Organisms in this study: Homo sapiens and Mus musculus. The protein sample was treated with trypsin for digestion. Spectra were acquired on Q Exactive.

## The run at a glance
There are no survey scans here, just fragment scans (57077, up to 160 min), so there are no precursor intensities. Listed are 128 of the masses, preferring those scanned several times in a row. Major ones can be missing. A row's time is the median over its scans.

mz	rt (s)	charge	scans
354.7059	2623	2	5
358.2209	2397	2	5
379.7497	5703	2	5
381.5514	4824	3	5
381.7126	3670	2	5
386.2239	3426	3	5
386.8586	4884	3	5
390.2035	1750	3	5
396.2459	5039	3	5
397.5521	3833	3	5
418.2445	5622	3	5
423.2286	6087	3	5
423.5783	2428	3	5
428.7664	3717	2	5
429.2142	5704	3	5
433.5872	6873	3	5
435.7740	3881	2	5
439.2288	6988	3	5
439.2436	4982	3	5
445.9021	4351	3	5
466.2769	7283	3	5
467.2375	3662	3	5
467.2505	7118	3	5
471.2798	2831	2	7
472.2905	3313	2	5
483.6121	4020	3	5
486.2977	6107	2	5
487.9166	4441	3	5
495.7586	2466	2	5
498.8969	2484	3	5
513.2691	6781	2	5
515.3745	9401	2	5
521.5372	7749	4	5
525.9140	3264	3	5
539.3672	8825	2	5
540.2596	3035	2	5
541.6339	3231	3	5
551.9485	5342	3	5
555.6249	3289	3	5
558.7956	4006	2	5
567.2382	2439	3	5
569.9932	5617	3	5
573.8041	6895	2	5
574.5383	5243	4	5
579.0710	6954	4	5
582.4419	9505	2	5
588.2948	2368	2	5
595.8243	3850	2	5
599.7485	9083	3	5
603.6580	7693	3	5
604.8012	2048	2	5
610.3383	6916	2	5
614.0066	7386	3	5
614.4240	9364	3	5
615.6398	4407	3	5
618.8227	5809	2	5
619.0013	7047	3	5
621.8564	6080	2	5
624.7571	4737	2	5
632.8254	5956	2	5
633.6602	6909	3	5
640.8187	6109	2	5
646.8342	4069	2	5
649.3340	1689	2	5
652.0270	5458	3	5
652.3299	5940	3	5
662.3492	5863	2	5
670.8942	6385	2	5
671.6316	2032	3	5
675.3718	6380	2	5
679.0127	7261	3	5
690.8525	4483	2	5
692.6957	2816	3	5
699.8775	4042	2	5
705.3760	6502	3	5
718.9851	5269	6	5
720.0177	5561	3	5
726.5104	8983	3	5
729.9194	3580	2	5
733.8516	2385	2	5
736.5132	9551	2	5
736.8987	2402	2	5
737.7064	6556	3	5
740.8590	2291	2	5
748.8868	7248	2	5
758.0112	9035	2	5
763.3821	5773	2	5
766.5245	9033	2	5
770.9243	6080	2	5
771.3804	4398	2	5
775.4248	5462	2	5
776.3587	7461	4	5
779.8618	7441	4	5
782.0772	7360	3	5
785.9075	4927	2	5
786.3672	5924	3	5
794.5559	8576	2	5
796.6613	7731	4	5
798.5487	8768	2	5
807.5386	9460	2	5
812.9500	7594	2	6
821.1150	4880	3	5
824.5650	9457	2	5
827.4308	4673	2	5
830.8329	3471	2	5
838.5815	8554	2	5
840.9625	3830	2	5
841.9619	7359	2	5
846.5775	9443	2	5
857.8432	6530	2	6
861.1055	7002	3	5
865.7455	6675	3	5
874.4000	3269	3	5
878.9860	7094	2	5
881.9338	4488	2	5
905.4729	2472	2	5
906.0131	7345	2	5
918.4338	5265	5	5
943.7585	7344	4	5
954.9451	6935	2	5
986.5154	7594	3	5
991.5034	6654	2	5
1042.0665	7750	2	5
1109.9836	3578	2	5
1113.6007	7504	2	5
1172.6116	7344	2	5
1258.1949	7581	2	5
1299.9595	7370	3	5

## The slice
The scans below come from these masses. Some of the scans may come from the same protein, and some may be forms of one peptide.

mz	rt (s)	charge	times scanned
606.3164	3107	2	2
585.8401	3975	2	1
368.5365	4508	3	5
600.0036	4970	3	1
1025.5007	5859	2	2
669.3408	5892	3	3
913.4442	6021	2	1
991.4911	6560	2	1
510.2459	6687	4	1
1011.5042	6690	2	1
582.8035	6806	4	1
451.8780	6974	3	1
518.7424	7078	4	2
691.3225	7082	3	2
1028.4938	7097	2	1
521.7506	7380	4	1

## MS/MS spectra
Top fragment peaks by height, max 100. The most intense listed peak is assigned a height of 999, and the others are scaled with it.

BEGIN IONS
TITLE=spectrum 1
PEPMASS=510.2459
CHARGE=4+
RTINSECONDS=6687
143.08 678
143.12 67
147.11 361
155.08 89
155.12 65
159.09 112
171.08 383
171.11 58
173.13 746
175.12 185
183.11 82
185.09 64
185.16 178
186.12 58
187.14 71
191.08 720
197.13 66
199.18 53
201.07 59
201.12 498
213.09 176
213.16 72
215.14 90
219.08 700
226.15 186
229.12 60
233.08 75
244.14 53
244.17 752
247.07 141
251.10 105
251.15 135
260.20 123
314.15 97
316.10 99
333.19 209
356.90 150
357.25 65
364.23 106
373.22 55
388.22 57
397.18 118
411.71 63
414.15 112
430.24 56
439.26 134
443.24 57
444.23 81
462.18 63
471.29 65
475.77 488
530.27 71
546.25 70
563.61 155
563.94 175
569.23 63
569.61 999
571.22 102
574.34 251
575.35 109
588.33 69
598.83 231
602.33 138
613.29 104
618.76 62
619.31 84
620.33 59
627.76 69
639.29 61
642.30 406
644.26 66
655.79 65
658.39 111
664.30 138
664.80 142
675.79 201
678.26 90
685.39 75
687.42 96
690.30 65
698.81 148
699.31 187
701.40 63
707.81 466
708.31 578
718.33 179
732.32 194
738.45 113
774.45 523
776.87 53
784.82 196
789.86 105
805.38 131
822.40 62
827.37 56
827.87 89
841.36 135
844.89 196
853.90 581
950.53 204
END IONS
Rank 1: ISMPGFKGEGPDVDVNLPK with a calcium ion in place of two protons (+37.947 Da); the site is not settled (prob. 0.90)
From: Neuroblast differentiation-associated protein AHNAK (AHNAK, Q09666)
Fragment annotation:
  147.11 y1
  244.17 y2
  357.25 y3
  471.29 y4
  685.39 y6
  546.25 y10++
  639.29 y12++
  776.87 y14++
  805.38 y15++
  853.90 y16++
  569.61 y16+++
  613.29 y17+++
  642.30 y18+++
  201.12 b2
  627.76 b12++
  841.36 b16++
  226.15 y2-H2O
  844.89 y16-H2O++
  183.11 b2-H2O
  314.15 b3-H2O
  173.13 a2
  333.19 int GFK
  430.24 int PGFK

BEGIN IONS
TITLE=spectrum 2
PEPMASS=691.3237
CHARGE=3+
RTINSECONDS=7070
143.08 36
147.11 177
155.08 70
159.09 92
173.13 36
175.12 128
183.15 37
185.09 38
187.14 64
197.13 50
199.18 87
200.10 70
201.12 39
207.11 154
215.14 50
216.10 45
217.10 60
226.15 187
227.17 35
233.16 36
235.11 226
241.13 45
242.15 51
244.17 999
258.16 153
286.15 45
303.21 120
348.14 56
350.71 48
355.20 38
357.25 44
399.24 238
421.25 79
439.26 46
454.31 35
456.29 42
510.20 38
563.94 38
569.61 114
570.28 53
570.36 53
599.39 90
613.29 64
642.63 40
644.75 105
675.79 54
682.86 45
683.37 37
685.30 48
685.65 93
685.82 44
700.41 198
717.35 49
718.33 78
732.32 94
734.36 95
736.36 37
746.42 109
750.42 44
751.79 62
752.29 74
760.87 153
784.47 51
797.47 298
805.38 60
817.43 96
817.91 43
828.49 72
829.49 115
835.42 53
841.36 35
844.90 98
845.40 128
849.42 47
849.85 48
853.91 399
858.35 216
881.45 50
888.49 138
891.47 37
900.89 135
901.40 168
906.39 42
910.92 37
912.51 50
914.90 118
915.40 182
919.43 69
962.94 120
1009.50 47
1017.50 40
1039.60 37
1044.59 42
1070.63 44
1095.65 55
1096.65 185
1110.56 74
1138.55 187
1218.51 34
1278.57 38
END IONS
Rank 1: FSMPGFKGEGPDVDVNLPK + a potassium ion in place of a proton (+37.956 Da) (site open) (prob. 0.90)
From: Neuroblast differentiation-associated protein AHNAK (AHNAK, Q09666)
Fragment annotation:
  147.11 y1
  244.17 y2
  357.25 y3
  570.36 y5
  784.47 y7
  805.38 y15++
  853.91 y16++
  569.61 y16+++
  919.43 y17++
  613.29 y17+++
  962.94 y18++
  235.11 b2
  510.20 b9++
  644.75 b12++
  751.79 b14++
  858.35 b16++
  914.90 b17++
  226.15 y2-H2O
  844.90 y16-H2O++
  845.40 y16-NH3++
  910.92 y17-NH3++
  217.10 b2-H2O
  348.14 b3-H2O
  849.85 b16-NH3++
  906.39 b17-NH3++
  207.11 a2
  685.65 prec-NH3+++
  752.29 b14++ isotope
  915.40 b17++ isotope

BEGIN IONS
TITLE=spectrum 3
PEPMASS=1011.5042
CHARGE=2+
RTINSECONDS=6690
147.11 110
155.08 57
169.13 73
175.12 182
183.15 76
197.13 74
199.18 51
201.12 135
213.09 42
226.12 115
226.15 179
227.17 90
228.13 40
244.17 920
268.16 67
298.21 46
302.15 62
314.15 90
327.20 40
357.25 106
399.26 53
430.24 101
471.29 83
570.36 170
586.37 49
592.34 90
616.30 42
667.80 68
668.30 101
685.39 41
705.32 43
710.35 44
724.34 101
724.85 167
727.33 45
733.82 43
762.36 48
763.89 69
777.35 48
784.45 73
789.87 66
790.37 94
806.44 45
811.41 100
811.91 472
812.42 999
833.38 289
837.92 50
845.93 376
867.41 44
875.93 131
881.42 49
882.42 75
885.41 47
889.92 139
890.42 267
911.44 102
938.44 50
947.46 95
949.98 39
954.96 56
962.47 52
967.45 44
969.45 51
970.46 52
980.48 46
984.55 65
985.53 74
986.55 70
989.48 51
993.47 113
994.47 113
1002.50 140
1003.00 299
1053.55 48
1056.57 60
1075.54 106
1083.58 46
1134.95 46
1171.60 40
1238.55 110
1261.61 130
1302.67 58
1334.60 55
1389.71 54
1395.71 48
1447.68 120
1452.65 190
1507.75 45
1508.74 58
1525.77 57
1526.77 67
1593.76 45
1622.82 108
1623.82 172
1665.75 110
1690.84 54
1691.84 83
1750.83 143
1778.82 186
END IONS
Against scan 1, this peptide measures about 15.96 Da lighter. The peaks in common include scan 1's b2, y1, y2, y3, y4 and y6. Shifted by that mass, divided by the ion's charge: scan 1's b16++ to 833.38, y16++ to 845.93.
Rank 1: ISMPGFKGEGPDVDVNLPK with a sodium ion in place of a proton (+21.982 Da); the site is not settled (prob. 0.90)
From: Neuroblast differentiation-associated protein AHNAK (AHNAK, Q09666)
Fragment annotation:
  147.11 y1
  244.17 y2
  357.25 y3
  471.29 y4
  570.36 y5
  685.39 y6
  784.45 y7
  1075.54 y10
  1261.61 y12
  1389.71 y13
  1593.76 y15
  1690.84 y16
  845.93 y16++
  911.44 y17++
  954.96 y18++
  201.12 b2
  947.46 b9
  1238.55 b12
  1452.65 b14
  1665.75 b16
  833.38 b16++
  1778.82 b17
  889.92 b17++
  938.44 b18++
  226.15 y2-H2O
  314.15 b3-H2O
  881.42 b17-NH3++
  1750.83 a17
  1002.50 prec-H2O++
  302.15 int PGF
  430.24 int PGFK
  616.30 int PGFKGE
  890.42 b17++ isotope
  1003.00 prec-H2O++ isotope
  1691.84 y16 isotope

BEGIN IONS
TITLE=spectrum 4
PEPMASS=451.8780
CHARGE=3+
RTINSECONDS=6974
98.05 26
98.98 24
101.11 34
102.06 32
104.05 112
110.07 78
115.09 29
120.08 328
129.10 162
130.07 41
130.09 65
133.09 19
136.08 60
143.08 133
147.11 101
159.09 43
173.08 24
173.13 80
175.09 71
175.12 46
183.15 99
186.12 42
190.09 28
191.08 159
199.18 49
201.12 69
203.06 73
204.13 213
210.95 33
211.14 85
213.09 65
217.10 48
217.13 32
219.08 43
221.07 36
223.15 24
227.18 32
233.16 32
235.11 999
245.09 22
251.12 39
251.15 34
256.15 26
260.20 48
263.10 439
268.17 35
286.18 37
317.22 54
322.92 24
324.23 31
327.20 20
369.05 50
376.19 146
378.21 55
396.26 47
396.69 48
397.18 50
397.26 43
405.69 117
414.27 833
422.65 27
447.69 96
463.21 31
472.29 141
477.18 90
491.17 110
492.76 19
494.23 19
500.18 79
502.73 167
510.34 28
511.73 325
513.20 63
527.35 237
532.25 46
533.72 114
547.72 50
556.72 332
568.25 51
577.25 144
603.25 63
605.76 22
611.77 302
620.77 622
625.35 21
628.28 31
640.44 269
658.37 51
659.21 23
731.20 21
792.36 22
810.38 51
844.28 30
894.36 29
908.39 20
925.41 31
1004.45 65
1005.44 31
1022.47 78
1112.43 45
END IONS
Rank 1: ISMPDFDLHLK + a calcium ion in place of two protons (+37.947 Da) (site open) (prob. 0.90)
From: Neuroblast differentiation-associated protein AHNAK (AHNAK, Q09666)
Fragment annotation:
  147.11 y1
  260.20 y2
  397.26 y3
  510.34 y4
  810.38 y6
  405.69 y6++
  925.41 y7
  463.21 y7++
  1022.47 y8
  511.73 y8++
  577.25 y9++
  620.77 y10++
  201.12 b2
  844.28 b7
  547.72 b9++
  129.10 y1-H2O
  130.09 y1-NH3
  792.36 y6-H2O
  396.69 y6-H2O++
  397.18 y6-NH3++
  908.39 y7-NH3
  1004.45 y8-H2O
  1005.44 y8-NH3
  502.73 y8-H2O++
  568.25 y9-H2O++
  611.77 y10-H2O++
  173.13 a2
  101.11 Imm-K
  104.05 Imm-M
  110.07 Imm-H
  120.08 Imm-F

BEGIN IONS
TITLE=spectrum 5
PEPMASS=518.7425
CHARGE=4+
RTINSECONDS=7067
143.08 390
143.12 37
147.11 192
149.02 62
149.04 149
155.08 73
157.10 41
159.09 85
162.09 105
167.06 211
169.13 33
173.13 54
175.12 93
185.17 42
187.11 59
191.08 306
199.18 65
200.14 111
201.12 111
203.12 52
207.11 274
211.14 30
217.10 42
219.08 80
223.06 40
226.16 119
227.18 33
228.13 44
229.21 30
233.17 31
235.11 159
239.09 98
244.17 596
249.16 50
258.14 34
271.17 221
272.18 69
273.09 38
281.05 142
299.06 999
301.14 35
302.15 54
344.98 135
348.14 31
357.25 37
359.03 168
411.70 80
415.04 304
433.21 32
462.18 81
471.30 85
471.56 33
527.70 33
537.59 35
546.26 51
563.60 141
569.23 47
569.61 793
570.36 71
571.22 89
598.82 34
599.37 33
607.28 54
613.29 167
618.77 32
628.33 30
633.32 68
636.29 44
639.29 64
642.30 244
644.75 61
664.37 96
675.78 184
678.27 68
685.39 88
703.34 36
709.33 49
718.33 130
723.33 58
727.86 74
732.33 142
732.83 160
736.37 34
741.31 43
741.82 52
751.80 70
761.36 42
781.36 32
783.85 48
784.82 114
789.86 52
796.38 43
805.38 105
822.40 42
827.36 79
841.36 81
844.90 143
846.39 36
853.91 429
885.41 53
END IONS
The same neutral mass as scan 2, in a different charge state and at about the same time. A modification may sit on another residue here, which would move the fragments between the two sites. Shared peaks include scan 2's y1, y2, y3, y5, y15++, y16++, y16+++ and y17+++.
Rank 1: FSMPGFKGEGPDVDVNLPK plus a calcium ion in place of two protons (+37.947 Da), site not determined (prob. 0.90)
From: Neuroblast differentiation-associated protein AHNAK (AHNAK, Q09666)
Fragment annotation:
  147.11 y1
  244.17 y2
  357.25 y3
  471.30 y4
  570.36 y5
  723.33 y6
  822.40 y7
  411.70 y7++
  546.26 y10++
  639.29 y12++
  703.34 y13++
  805.38 y15++
  853.91 y16++
  569.61 y16+++
  613.29 y17+++
  642.30 y18+++
  235.11 b2
  751.80 b14++
  226.16 y2-H2O
  796.38 y15-H2O++
  844.90 y16-H2O++
  217.10 b2-H2O
  348.14 b3-H2O
  207.11 a2
  302.15 int PGF

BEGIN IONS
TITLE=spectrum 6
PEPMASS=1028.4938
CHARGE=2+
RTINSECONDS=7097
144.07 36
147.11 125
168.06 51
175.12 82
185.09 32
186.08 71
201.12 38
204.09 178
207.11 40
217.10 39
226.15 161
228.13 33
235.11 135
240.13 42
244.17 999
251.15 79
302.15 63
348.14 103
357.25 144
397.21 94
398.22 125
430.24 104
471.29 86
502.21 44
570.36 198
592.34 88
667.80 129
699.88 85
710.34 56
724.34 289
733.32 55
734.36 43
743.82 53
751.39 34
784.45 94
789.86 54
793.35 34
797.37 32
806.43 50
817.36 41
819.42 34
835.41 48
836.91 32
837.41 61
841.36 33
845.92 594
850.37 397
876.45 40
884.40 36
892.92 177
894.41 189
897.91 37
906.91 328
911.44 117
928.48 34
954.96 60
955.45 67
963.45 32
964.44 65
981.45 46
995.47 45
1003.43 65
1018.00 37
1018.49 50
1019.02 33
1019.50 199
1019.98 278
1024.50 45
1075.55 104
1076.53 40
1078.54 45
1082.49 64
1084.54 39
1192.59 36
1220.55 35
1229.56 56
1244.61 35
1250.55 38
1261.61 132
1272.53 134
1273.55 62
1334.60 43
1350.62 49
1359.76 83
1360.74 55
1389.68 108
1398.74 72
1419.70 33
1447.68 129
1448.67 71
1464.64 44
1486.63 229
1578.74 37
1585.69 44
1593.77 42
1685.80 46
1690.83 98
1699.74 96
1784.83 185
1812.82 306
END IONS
Compared with scan 5, this peptide measures about 15.97 Da lighter. Recurring here: scan 5's b2, y1, y2, y3, y4 and y5. Shifted by that mass, divided by the ion's charge: that scan's b14++ to 743.82, y16++ to 845.92.
Rank 1: FSMPGFKGEGPDVDVNLPK with a sodium ion in place of a proton (+21.982 Da) (unlocalised) (prob. 0.90)
From: Neuroblast differentiation-associated protein AHNAK (AHNAK, Q09666)
Fragment annotation:
  147.11 y1
  244.17 y2
  357.25 y3
  471.29 y4
  570.36 y5
  784.45 y7
  1075.55 y10
  1261.61 y12
  1389.68 y13
  1593.77 y15
  1690.83 y16
  845.92 y16++
  911.44 y17++
  954.96 y18++
  235.11 b2
  981.45 b9
  1272.53 b12
  1486.63 b14
  743.82 b14++
  1585.69 b15
  793.35 b15++
  1699.74 b16
  850.37 b16++
  1812.82 b17
  906.91 b17++
  226.15 y2-H2O
  836.91 y16-H2O++
  837.41 y16-NH3++
  217.10 b2-H2O
  348.14 b3-H2O
  502.21 b5-H2O
  841.36 b16-H2O++
  897.91 b17-H2O++
  207.11 a2
  1784.83 a17
  1019.50 prec-H2O++
  1019.98 prec-NH3++
  228.13 int NL
  302.15 int PGF
  430.24 int PGFK

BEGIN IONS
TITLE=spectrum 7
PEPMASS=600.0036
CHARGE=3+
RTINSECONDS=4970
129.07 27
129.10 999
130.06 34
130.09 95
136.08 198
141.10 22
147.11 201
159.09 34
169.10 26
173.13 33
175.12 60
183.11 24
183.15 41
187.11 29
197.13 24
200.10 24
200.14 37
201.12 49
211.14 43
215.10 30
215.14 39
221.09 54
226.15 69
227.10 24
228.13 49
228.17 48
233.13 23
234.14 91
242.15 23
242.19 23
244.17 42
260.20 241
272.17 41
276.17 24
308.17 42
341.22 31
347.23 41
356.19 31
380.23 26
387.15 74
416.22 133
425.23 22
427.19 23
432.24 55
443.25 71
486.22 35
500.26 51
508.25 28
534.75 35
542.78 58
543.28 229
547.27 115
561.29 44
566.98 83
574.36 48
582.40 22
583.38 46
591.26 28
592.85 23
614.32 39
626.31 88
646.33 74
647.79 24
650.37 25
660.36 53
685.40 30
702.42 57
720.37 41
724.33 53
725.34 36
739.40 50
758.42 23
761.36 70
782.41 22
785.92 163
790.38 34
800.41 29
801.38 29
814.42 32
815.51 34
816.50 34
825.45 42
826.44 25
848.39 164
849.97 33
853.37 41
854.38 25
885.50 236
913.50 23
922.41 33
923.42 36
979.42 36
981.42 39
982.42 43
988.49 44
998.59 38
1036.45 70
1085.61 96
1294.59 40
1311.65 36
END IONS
Rank 1: VKGDVDVSLPKVEGDLK (prob. 0.99)
From: Neuroblast differentiation-associated protein AHNAK (AHNAK, Q09666)
Fragment annotation:
  147.11 y1
  260.20 y2
  432.24 y4
  561.29 y5
  660.36 y6
  885.50 y8
  443.25 y8++
  998.59 y9
  1085.61 y10
  592.85 y11++
  650.37 y12++
  785.92 y15++
  849.97 y16++
  566.98 y16+++
  228.17 b2
  614.32 b6
  800.41 b8
  913.50 b9
  826.44 b16++
  129.10 y1-H2O
  130.09 y1-NH3
  242.19 y2-H2O
  543.28 y5-H2O
  211.14 b2-NH3
  782.41 b8-H2O
  387.15 int GDVD
  626.31 int PKVEGD

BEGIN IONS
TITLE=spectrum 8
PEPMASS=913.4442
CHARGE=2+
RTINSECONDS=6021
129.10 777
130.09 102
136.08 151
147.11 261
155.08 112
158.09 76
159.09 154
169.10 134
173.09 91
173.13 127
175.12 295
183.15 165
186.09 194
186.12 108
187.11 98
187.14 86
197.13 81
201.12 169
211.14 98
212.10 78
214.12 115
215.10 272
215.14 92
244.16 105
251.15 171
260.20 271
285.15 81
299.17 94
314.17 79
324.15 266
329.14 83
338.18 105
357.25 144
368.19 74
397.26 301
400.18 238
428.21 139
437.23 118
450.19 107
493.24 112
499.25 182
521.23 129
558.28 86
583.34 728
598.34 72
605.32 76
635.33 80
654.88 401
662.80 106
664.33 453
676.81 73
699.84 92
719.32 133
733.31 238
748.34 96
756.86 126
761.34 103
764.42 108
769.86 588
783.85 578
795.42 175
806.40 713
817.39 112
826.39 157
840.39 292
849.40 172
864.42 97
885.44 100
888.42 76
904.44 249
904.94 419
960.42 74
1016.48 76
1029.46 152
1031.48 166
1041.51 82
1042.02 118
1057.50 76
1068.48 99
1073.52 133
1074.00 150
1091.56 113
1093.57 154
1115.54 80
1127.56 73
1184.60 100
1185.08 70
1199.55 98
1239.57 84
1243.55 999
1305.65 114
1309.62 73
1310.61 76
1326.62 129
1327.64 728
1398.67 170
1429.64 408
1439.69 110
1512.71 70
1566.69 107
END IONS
Rank 1: no confident match

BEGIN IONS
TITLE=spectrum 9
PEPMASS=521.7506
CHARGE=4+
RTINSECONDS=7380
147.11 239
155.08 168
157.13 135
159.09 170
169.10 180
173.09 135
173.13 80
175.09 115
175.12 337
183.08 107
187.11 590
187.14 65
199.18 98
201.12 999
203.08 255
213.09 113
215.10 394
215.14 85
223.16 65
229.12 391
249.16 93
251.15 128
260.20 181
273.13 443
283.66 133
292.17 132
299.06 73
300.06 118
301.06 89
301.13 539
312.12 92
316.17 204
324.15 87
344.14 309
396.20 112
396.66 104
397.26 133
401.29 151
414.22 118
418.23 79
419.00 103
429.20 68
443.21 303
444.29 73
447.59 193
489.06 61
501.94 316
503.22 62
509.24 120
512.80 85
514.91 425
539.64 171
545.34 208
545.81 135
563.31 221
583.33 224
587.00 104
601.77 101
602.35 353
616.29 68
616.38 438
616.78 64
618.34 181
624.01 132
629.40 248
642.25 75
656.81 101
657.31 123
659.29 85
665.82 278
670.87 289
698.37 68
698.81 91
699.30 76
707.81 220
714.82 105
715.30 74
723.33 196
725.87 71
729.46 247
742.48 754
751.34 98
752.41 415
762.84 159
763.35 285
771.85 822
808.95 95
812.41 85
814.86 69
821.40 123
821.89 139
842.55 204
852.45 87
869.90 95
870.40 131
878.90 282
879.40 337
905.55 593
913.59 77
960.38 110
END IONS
Rank 1: unknown

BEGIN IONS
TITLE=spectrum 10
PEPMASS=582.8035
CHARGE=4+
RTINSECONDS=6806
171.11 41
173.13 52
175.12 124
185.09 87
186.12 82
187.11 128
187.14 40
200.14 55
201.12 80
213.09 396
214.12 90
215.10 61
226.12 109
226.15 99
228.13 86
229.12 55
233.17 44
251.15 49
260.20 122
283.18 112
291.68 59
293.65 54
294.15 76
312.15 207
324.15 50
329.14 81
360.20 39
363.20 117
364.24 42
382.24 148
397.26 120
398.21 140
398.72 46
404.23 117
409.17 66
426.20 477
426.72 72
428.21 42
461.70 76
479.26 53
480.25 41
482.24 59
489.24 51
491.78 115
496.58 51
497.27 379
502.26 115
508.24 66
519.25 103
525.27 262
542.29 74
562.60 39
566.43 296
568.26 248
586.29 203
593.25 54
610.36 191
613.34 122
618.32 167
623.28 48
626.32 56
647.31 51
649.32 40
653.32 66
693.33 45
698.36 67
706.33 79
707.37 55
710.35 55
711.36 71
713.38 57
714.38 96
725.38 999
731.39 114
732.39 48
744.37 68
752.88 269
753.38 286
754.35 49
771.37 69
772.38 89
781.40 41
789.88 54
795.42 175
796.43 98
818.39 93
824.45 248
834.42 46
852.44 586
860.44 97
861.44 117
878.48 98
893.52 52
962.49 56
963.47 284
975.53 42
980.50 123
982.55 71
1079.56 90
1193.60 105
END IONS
Rank 1: GPKVDIDVPDVNVQGPDWHLK (prob. 0.99)
From: Neuroblast differentiation-associated protein AHNAK (AHNAK, Q09666)
Fragment annotation:
  260.20 y2
  397.26 y3
  698.36 y5
  795.42 y6
  398.21 y6++
  852.44 y7
  426.72 y7++
  980.50 y8
  1079.56 y9
  1193.60 y10
  752.88 y13++
  502.26 y13+++
  283.18 b3
  382.24 b4
  497.27 b5
  610.36 b6
  725.38 b7
  363.20 b7++
  824.45 b8
  834.42 y7-H2O
  962.49 y8-H2O
  963.47 y8-NH3
  482.24 y8-NH3++
  744.37 y13-NH3++
  364.24 b4-H2O
  479.26 b5-H2O
  707.37 b7-H2O
  185.09 int PD-CO
  186.12 int VN-CO
  187.11 int VD-CO
  200.14 int VQ-CO
  201.12 int DI-CO
  213.09 int PD
  214.12 int VN
  215.10 int VD
  226.15 int PK
  228.13 int VQ
  229.12 int DI
  251.15 int HL
  312.15 int DVP
  324.15 int WH
  426.20 int PDVN
  428.21 int DVNV
  525.27 int PDVNV
  653.32 int PDVNVQ
  753.38 y13++ isotope

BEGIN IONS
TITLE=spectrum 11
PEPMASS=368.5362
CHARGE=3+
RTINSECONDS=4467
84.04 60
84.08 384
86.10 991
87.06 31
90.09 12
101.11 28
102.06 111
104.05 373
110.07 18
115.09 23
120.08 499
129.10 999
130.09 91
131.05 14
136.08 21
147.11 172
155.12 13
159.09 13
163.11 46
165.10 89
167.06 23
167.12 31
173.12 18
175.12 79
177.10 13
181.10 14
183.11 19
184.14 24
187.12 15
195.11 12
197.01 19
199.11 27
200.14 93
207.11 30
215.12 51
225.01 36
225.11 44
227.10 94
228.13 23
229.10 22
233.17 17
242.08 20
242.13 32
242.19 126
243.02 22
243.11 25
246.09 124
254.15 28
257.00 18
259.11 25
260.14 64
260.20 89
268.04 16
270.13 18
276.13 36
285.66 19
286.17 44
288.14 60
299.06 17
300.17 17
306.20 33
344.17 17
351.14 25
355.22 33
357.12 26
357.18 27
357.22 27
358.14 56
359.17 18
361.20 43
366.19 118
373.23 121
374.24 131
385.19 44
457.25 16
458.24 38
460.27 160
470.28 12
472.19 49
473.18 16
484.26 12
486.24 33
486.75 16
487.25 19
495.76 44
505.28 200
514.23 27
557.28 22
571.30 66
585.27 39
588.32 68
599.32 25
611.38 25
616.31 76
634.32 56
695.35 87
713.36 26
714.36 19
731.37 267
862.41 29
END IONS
Rank 1: LKMPEMNIK (prob. 0.99)
From: Neuroblast differentiation-associated protein AHNAK (AHNAK, Q09666)
Fragment annotation:
  147.11 y1
  260.20 y2
  374.24 y3
  505.28 y4
  634.32 y5
  731.37 y6
  366.19 y6++
  862.41 y7
  495.76 y8++
  242.19 b2
  373.23 b3
  187.12 b3++
  470.28 b4
  599.32 b5
  300.17 b5++
  129.10 y1-H2O
  130.09 y1-NH3
  357.22 y3-NH3
  616.31 y5-H2O
  713.36 y6-H2O
  357.18 y6-H2O++
  486.75 y8-H2O++
  487.25 y8-NH3++
  355.22 b3-H2O
  199.11 int PE-CO
  200.14 int NI-CO
  227.10 int PE
  228.13 int NI
  229.10 int MP
  246.09 int MN
  260.14 int KM
  358.14 int MPE
  359.17 int MNI
  472.19 int PEMN
  486.24 int KMPE
  585.27 int PEMNI
  84.04 Imm-E-H2O
  84.08 Imm-K-NH3
  86.10 Imm-L/I
  87.06 Imm-N
  101.11 Imm-K
  102.06 Imm-E
  104.05 Imm-M

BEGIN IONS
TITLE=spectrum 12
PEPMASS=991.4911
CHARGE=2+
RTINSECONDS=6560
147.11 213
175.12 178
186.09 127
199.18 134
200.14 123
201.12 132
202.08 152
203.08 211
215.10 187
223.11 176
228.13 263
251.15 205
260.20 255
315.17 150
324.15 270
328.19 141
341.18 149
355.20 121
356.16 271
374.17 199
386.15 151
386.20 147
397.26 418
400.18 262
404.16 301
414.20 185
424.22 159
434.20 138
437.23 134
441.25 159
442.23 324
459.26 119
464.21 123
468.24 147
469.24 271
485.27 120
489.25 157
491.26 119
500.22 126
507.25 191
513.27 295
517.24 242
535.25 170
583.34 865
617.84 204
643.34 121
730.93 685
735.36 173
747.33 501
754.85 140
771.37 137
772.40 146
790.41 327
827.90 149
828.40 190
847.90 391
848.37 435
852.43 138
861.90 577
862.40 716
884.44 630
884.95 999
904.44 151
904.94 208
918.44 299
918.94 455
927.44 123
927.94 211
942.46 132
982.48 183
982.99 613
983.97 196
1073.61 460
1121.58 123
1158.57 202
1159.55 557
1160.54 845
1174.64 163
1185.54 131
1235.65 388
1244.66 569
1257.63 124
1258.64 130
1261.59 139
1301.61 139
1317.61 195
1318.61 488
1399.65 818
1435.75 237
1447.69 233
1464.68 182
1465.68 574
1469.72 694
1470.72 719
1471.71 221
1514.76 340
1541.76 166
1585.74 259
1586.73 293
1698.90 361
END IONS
Rank 1: VDINAPDVGVQGPDWHLK with a sodium ion in place of a proton (+21.982 Da); the site is not settled (prob. 0.90)
From: Neuroblast differentiation-associated protein AHNAK (AHNAK, Q09666)
Fragment annotation:
  147.11 y1
  260.20 y2
  397.26 y3
  583.34 y4
  852.43 y7
  1235.65 y11
  1469.72 y13
  735.36 y13++
  827.90 y15++
  884.44 y16++
  215.10 b2
  328.19 b3
  442.23 b4
  513.27 b5
  747.33 b7
  1399.65 b14
  861.90 b16++
  918.44 b17++
  424.22 b4-H2O
  485.27 a5
  982.48 prec-H2O++
  414.20 int DINA
  437.23 int WHL
  828.40 y15++ isotope
  862.40 b16++ isotope
  884.95 y16++ isotope
  918.94 b17++ isotope
  1470.72 y13 isotope

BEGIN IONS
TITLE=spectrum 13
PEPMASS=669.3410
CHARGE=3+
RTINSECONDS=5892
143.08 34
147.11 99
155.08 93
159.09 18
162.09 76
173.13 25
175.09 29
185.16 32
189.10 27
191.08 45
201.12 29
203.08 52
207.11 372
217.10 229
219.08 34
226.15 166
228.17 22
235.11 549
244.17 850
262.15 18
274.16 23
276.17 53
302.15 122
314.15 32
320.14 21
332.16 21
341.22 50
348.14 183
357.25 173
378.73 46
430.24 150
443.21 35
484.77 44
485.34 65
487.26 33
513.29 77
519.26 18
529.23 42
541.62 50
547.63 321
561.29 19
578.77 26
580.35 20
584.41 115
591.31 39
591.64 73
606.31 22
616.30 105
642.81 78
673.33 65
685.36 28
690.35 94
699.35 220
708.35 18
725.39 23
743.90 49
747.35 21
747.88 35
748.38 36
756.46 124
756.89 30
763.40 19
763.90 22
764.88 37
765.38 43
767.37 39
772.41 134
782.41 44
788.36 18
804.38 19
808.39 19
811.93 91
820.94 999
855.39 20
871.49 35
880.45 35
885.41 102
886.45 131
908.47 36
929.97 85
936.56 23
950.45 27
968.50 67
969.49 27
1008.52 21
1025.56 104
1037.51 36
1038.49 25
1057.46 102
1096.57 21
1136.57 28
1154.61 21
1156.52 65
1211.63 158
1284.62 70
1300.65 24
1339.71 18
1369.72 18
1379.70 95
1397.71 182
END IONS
Rank 1: FSMPGFKGEGPDGDVKLPK (prob. 0.99)
From: Neuroblast differentiation-associated protein AHNAK (AHNAK, Q09666)
Fragment annotation:
  147.11 y1
  244.17 y2
  357.25 y3
  485.34 y4
  584.41 y5
  756.46 y7
  378.73 y7++
  871.49 y8
  484.77 y9++
  1025.56 y10
  1154.61 y11
  1211.63 y12
  606.31 y12++
  1339.71 y13
  743.90 y14++
  772.41 y15++
  820.94 y16++
  547.63 y16+++
  886.45 y17++
  591.31 y17+++
  929.97 y18++
  235.11 b2
  226.15 y2-H2O
  341.22 y6-H2O++
  763.40 y15-H2O++
  763.90 y15-NH3++
  811.93 y16-H2O++
  217.10 b2-H2O
  348.14 b3-H2O
  207.11 a2
  155.08 int PG
  191.08 int SM-CO
  219.08 int SM
  228.17 int VK
  276.17 int FK
  302.15 int PGF
  430.24 int PGFK
  487.26 int PGFKG
  616.30 int PGFKGE
  591.64 y17+++ isotope

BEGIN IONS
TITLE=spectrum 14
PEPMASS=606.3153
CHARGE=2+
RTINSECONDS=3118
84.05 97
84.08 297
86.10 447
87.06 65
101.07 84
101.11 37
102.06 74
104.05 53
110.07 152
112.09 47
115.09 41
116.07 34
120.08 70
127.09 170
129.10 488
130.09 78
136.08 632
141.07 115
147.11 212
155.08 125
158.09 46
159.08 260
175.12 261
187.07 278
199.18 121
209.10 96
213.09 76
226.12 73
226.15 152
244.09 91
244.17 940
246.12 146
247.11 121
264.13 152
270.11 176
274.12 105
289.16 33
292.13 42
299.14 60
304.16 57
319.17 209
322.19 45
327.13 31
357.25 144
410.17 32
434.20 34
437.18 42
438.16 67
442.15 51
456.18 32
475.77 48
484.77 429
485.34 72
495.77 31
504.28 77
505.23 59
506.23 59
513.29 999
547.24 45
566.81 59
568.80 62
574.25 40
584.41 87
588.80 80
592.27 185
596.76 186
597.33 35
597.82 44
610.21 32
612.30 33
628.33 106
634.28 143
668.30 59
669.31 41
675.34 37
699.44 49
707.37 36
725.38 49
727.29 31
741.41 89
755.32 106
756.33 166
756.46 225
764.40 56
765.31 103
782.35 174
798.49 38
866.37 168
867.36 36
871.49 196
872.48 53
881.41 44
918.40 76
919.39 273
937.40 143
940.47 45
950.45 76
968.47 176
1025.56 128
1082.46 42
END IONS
Against scan 13, this peptide measures about 794.39 Da lighter. Recurring here: scan 13's y2, y3, y4, y5, y7, y8, y9++ and y10.
Rank 1: GEGPDGDVKLPK (prob. 0.99)
From: Neuroblast differentiation-associated protein AHNAK (AHNAK, Q09666)
Fragment annotation:
  147.11 y1
  244.17 y2
  357.25 y3
  485.34 y4
  584.41 y5
  699.44 y6
  756.46 y7
  871.49 y8
  484.77 y9++
  1025.56 y10
  513.29 y10++
  187.07 b2
  244.09 b3
  727.29 b8
  968.47 b10
  129.10 y1-H2O
  130.09 y1-NH3
  226.15 y2-H2O
  475.77 y9-H2O++
  504.28 y10-H2O++
  568.80 y11-H2O++
  438.16 b5-H2O
  610.21 b7-H2O
  950.45 b10-H2O
  159.08 a2
  940.47 a10
  127.09 int GP-CO
  155.08 int GP
  213.09 int PD
  270.11 int GPD
  327.13 int GPDG
  612.30 int PDGDVK
  84.05 Imm-E-H2O
  84.08 Imm-K-NH3
  86.10 Imm-L/I
  101.11 Imm-K
  102.06 Imm-E
Probable second peptide in the scan: AHLGSSDNVATMSNEER, 3+, precursor 606.61. Ions: y1 175.12, b2 209.10, y2 304.16, b3 322.19, y4 547.24, y5 634.28, b7 668.30, y7 866.37, b9 881.41, y8 937.40

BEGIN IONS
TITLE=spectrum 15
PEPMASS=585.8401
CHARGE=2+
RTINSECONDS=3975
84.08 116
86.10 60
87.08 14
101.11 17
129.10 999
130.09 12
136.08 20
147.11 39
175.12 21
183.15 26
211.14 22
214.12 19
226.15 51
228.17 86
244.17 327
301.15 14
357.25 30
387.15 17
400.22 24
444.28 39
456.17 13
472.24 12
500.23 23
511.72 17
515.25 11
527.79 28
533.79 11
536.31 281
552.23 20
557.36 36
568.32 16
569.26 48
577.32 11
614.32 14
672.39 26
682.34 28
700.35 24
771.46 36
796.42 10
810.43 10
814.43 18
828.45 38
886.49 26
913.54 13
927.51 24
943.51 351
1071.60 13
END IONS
Rank 1: VKGDVDISLPK (prob. 0.95)
From: Neuroblast differentiation-associated protein AHNAK (AHNAK, Q09666)
Fragment annotation:
  147.11 y1
  244.17 y2
  357.25 y3
  444.28 y4
  557.36 y5
  672.39 y6
  771.46 y7
  886.49 y8
  943.51 y9
  1071.60 y10
  536.31 y10++
  228.17 b2
  400.22 b4
  614.32 b6
  814.43 b8
  927.51 b9
  129.10 y1-H2O
  130.09 y1-NH3
  226.15 y2-H2O
  527.79 y10-NH3++
  211.14 b2-NH3
  796.42 b8-H2O
  577.32 prec-NH3++
  301.15 int KGD
  387.15 int GDVD
  84.08 Imm-K-NH3
  86.10 Imm-L/I
  101.11 Imm-K

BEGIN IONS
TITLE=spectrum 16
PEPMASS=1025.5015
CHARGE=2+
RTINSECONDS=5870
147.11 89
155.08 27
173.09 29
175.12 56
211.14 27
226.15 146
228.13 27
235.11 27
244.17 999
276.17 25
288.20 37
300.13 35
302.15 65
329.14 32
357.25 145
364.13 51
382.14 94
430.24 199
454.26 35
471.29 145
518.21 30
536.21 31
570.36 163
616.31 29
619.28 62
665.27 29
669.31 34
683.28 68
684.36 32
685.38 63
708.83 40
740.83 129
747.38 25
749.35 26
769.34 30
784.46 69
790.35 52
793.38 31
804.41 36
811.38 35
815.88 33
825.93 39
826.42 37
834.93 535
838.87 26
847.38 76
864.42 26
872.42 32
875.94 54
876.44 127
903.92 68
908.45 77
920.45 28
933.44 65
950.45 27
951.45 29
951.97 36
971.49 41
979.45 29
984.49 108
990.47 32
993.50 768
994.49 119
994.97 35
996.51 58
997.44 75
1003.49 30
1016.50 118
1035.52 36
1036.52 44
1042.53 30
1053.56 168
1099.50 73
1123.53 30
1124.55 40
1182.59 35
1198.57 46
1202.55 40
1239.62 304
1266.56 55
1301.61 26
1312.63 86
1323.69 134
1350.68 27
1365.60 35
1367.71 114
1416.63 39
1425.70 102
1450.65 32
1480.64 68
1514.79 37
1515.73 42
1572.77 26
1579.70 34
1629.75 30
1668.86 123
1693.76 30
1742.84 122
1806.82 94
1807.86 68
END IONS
Against scan 6, the neutral mass is about 5.98 Da lighter. Recurring here: scan 6's b2, y1, y2, y3, y4, y5 and y7. Shifted by that mass, divided by the ion's charge: that scan's b12 to 1266.56, b14 to 1480.64, b14++ to 740.83, b15 to 1579.70, b15++ to 790.35.
Rank 1: FSM(ox)PGFKGEGPDVDVNLPK (prob. 0.99)
From: Neuroblast differentiation-associated protein AHNAK (AHNAK, Q09666)
Fragment annotation:
  147.11 y1
  244.17 y2
  357.25 y3
  471.29 y4
  570.36 y5
  685.38 y6
  784.46 y7
  1053.56 y10
  1182.59 y11
  1239.62 y12
  1367.71 y13
  684.36 y13++
  1514.79 y14
  1668.86 y16
  834.93 y16++
  908.45 y17++
  951.97 y18++
  235.11 b2
  382.14 b3
  536.21 b5
  683.28 b6
  811.38 b7
  997.44 b9
  1266.56 b12
  1365.60 b13
  1480.64 b14
  740.83 b14++
  1579.70 b15
  790.35 b15++
  1693.76 b16
  847.38 b16++
  1806.82 b17
  903.92 b17++
  226.15 y2-H2O
  454.26 y4-NH3
  1036.52 y10-NH3
  1350.68 y13-NH3
  825.93 y16-H2O++
  826.42 y16-NH3++
  876.44 y17-CH4SO++
  364.13 b3-H2O
  518.21 b5-H2O
  619.28 b6-CH4SO
  665.27 b6-H2O
  747.38 b7-CH4SO
  793.38 b7-H2O
  933.44 b9-CH4SO
  979.45 b9-H2O
  990.47 b10-CH4SO
  1202.55 b12-CH4SO
  1301.61 b13-CH4SO
  1416.63 b14-CH4SO
  1629.75 b16-CH4SO
  838.87 b16-NH3++
  1742.84 b17-CH4SO
  993.50 prec-CH4SO++
  1016.50 prec-H2O++
  155.08 int PG
  211.14 int LP
  228.13 int NL
  276.17 int FK
  302.15 int PGF
  329.14 int DVN
  430.24 int PGFK
  616.31 int PGFKGE

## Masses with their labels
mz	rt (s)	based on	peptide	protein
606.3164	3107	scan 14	GEGPDGDVKLPK	AHNAK
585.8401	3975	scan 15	VKGDVDISLPK	AHNAK
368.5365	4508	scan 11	LKMPEMNIK	AHNAK
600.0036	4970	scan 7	VKGDVDVSLPKVEGDLK	AHNAK
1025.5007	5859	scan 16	FSM(ox)PGFKGEGPDVDVNLPK	AHNAK
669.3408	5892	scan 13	FSMPGFKGEGPDGDVKLPK	AHNAK
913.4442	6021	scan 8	unlabelled	-
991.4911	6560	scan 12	VDINAPDVGVQGPDWHLK and a sodium ion in place of a proton (+21.982 Da), position not fixed by the fragments	AHNAK
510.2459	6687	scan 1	ISMPGFKGEGPDVDVNLPK, carrying a calcium ion in place of two protons (+37.947 Da) at an undetermined site	AHNAK
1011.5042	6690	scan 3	ISMPGFKGEGPDVDVNLPK + a sodium ion in place of a proton (+21.982 Da) (site open)	AHNAK
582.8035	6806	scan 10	GPKVDIDVPDVNVQGPDWHLK	AHNAK
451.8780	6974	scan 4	ISMPDFDLHLK plus a calcium ion in place of two protons (+37.947 Da), site not determined	AHNAK
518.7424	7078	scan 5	FSMPGFKGEGPDVDVNLPK with a calcium ion in place of two protons (+37.947 Da) (unlocalised)	AHNAK
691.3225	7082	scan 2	FSMPGFKGEGPDVDVNLPK and a potassium ion in place of a proton (+37.956 Da), position not fixed by the fragments	AHNAK
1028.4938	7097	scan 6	FSMPGFKGEGPDVDVNLPK, carrying a sodium ion in place of a proton (+21.982 Da) at an undetermined site	AHNAK
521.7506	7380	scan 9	unlabelled	-

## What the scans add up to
- Scans 1, 2, 3, 4, 5, 6, 7, 10, 11, 12, 13, 14, 15 and 16: 10 peptides of Neuroblast differentiation-associated protein AHNAK (AHNAK, Q09666). These scans cover residues 2567-2575, 2579-2589, 2593-2609, 2620-2637, 2646-2664, 2774-2792, 2873-2893, 2977-2987 and 3030-3048 of its 5890 residues.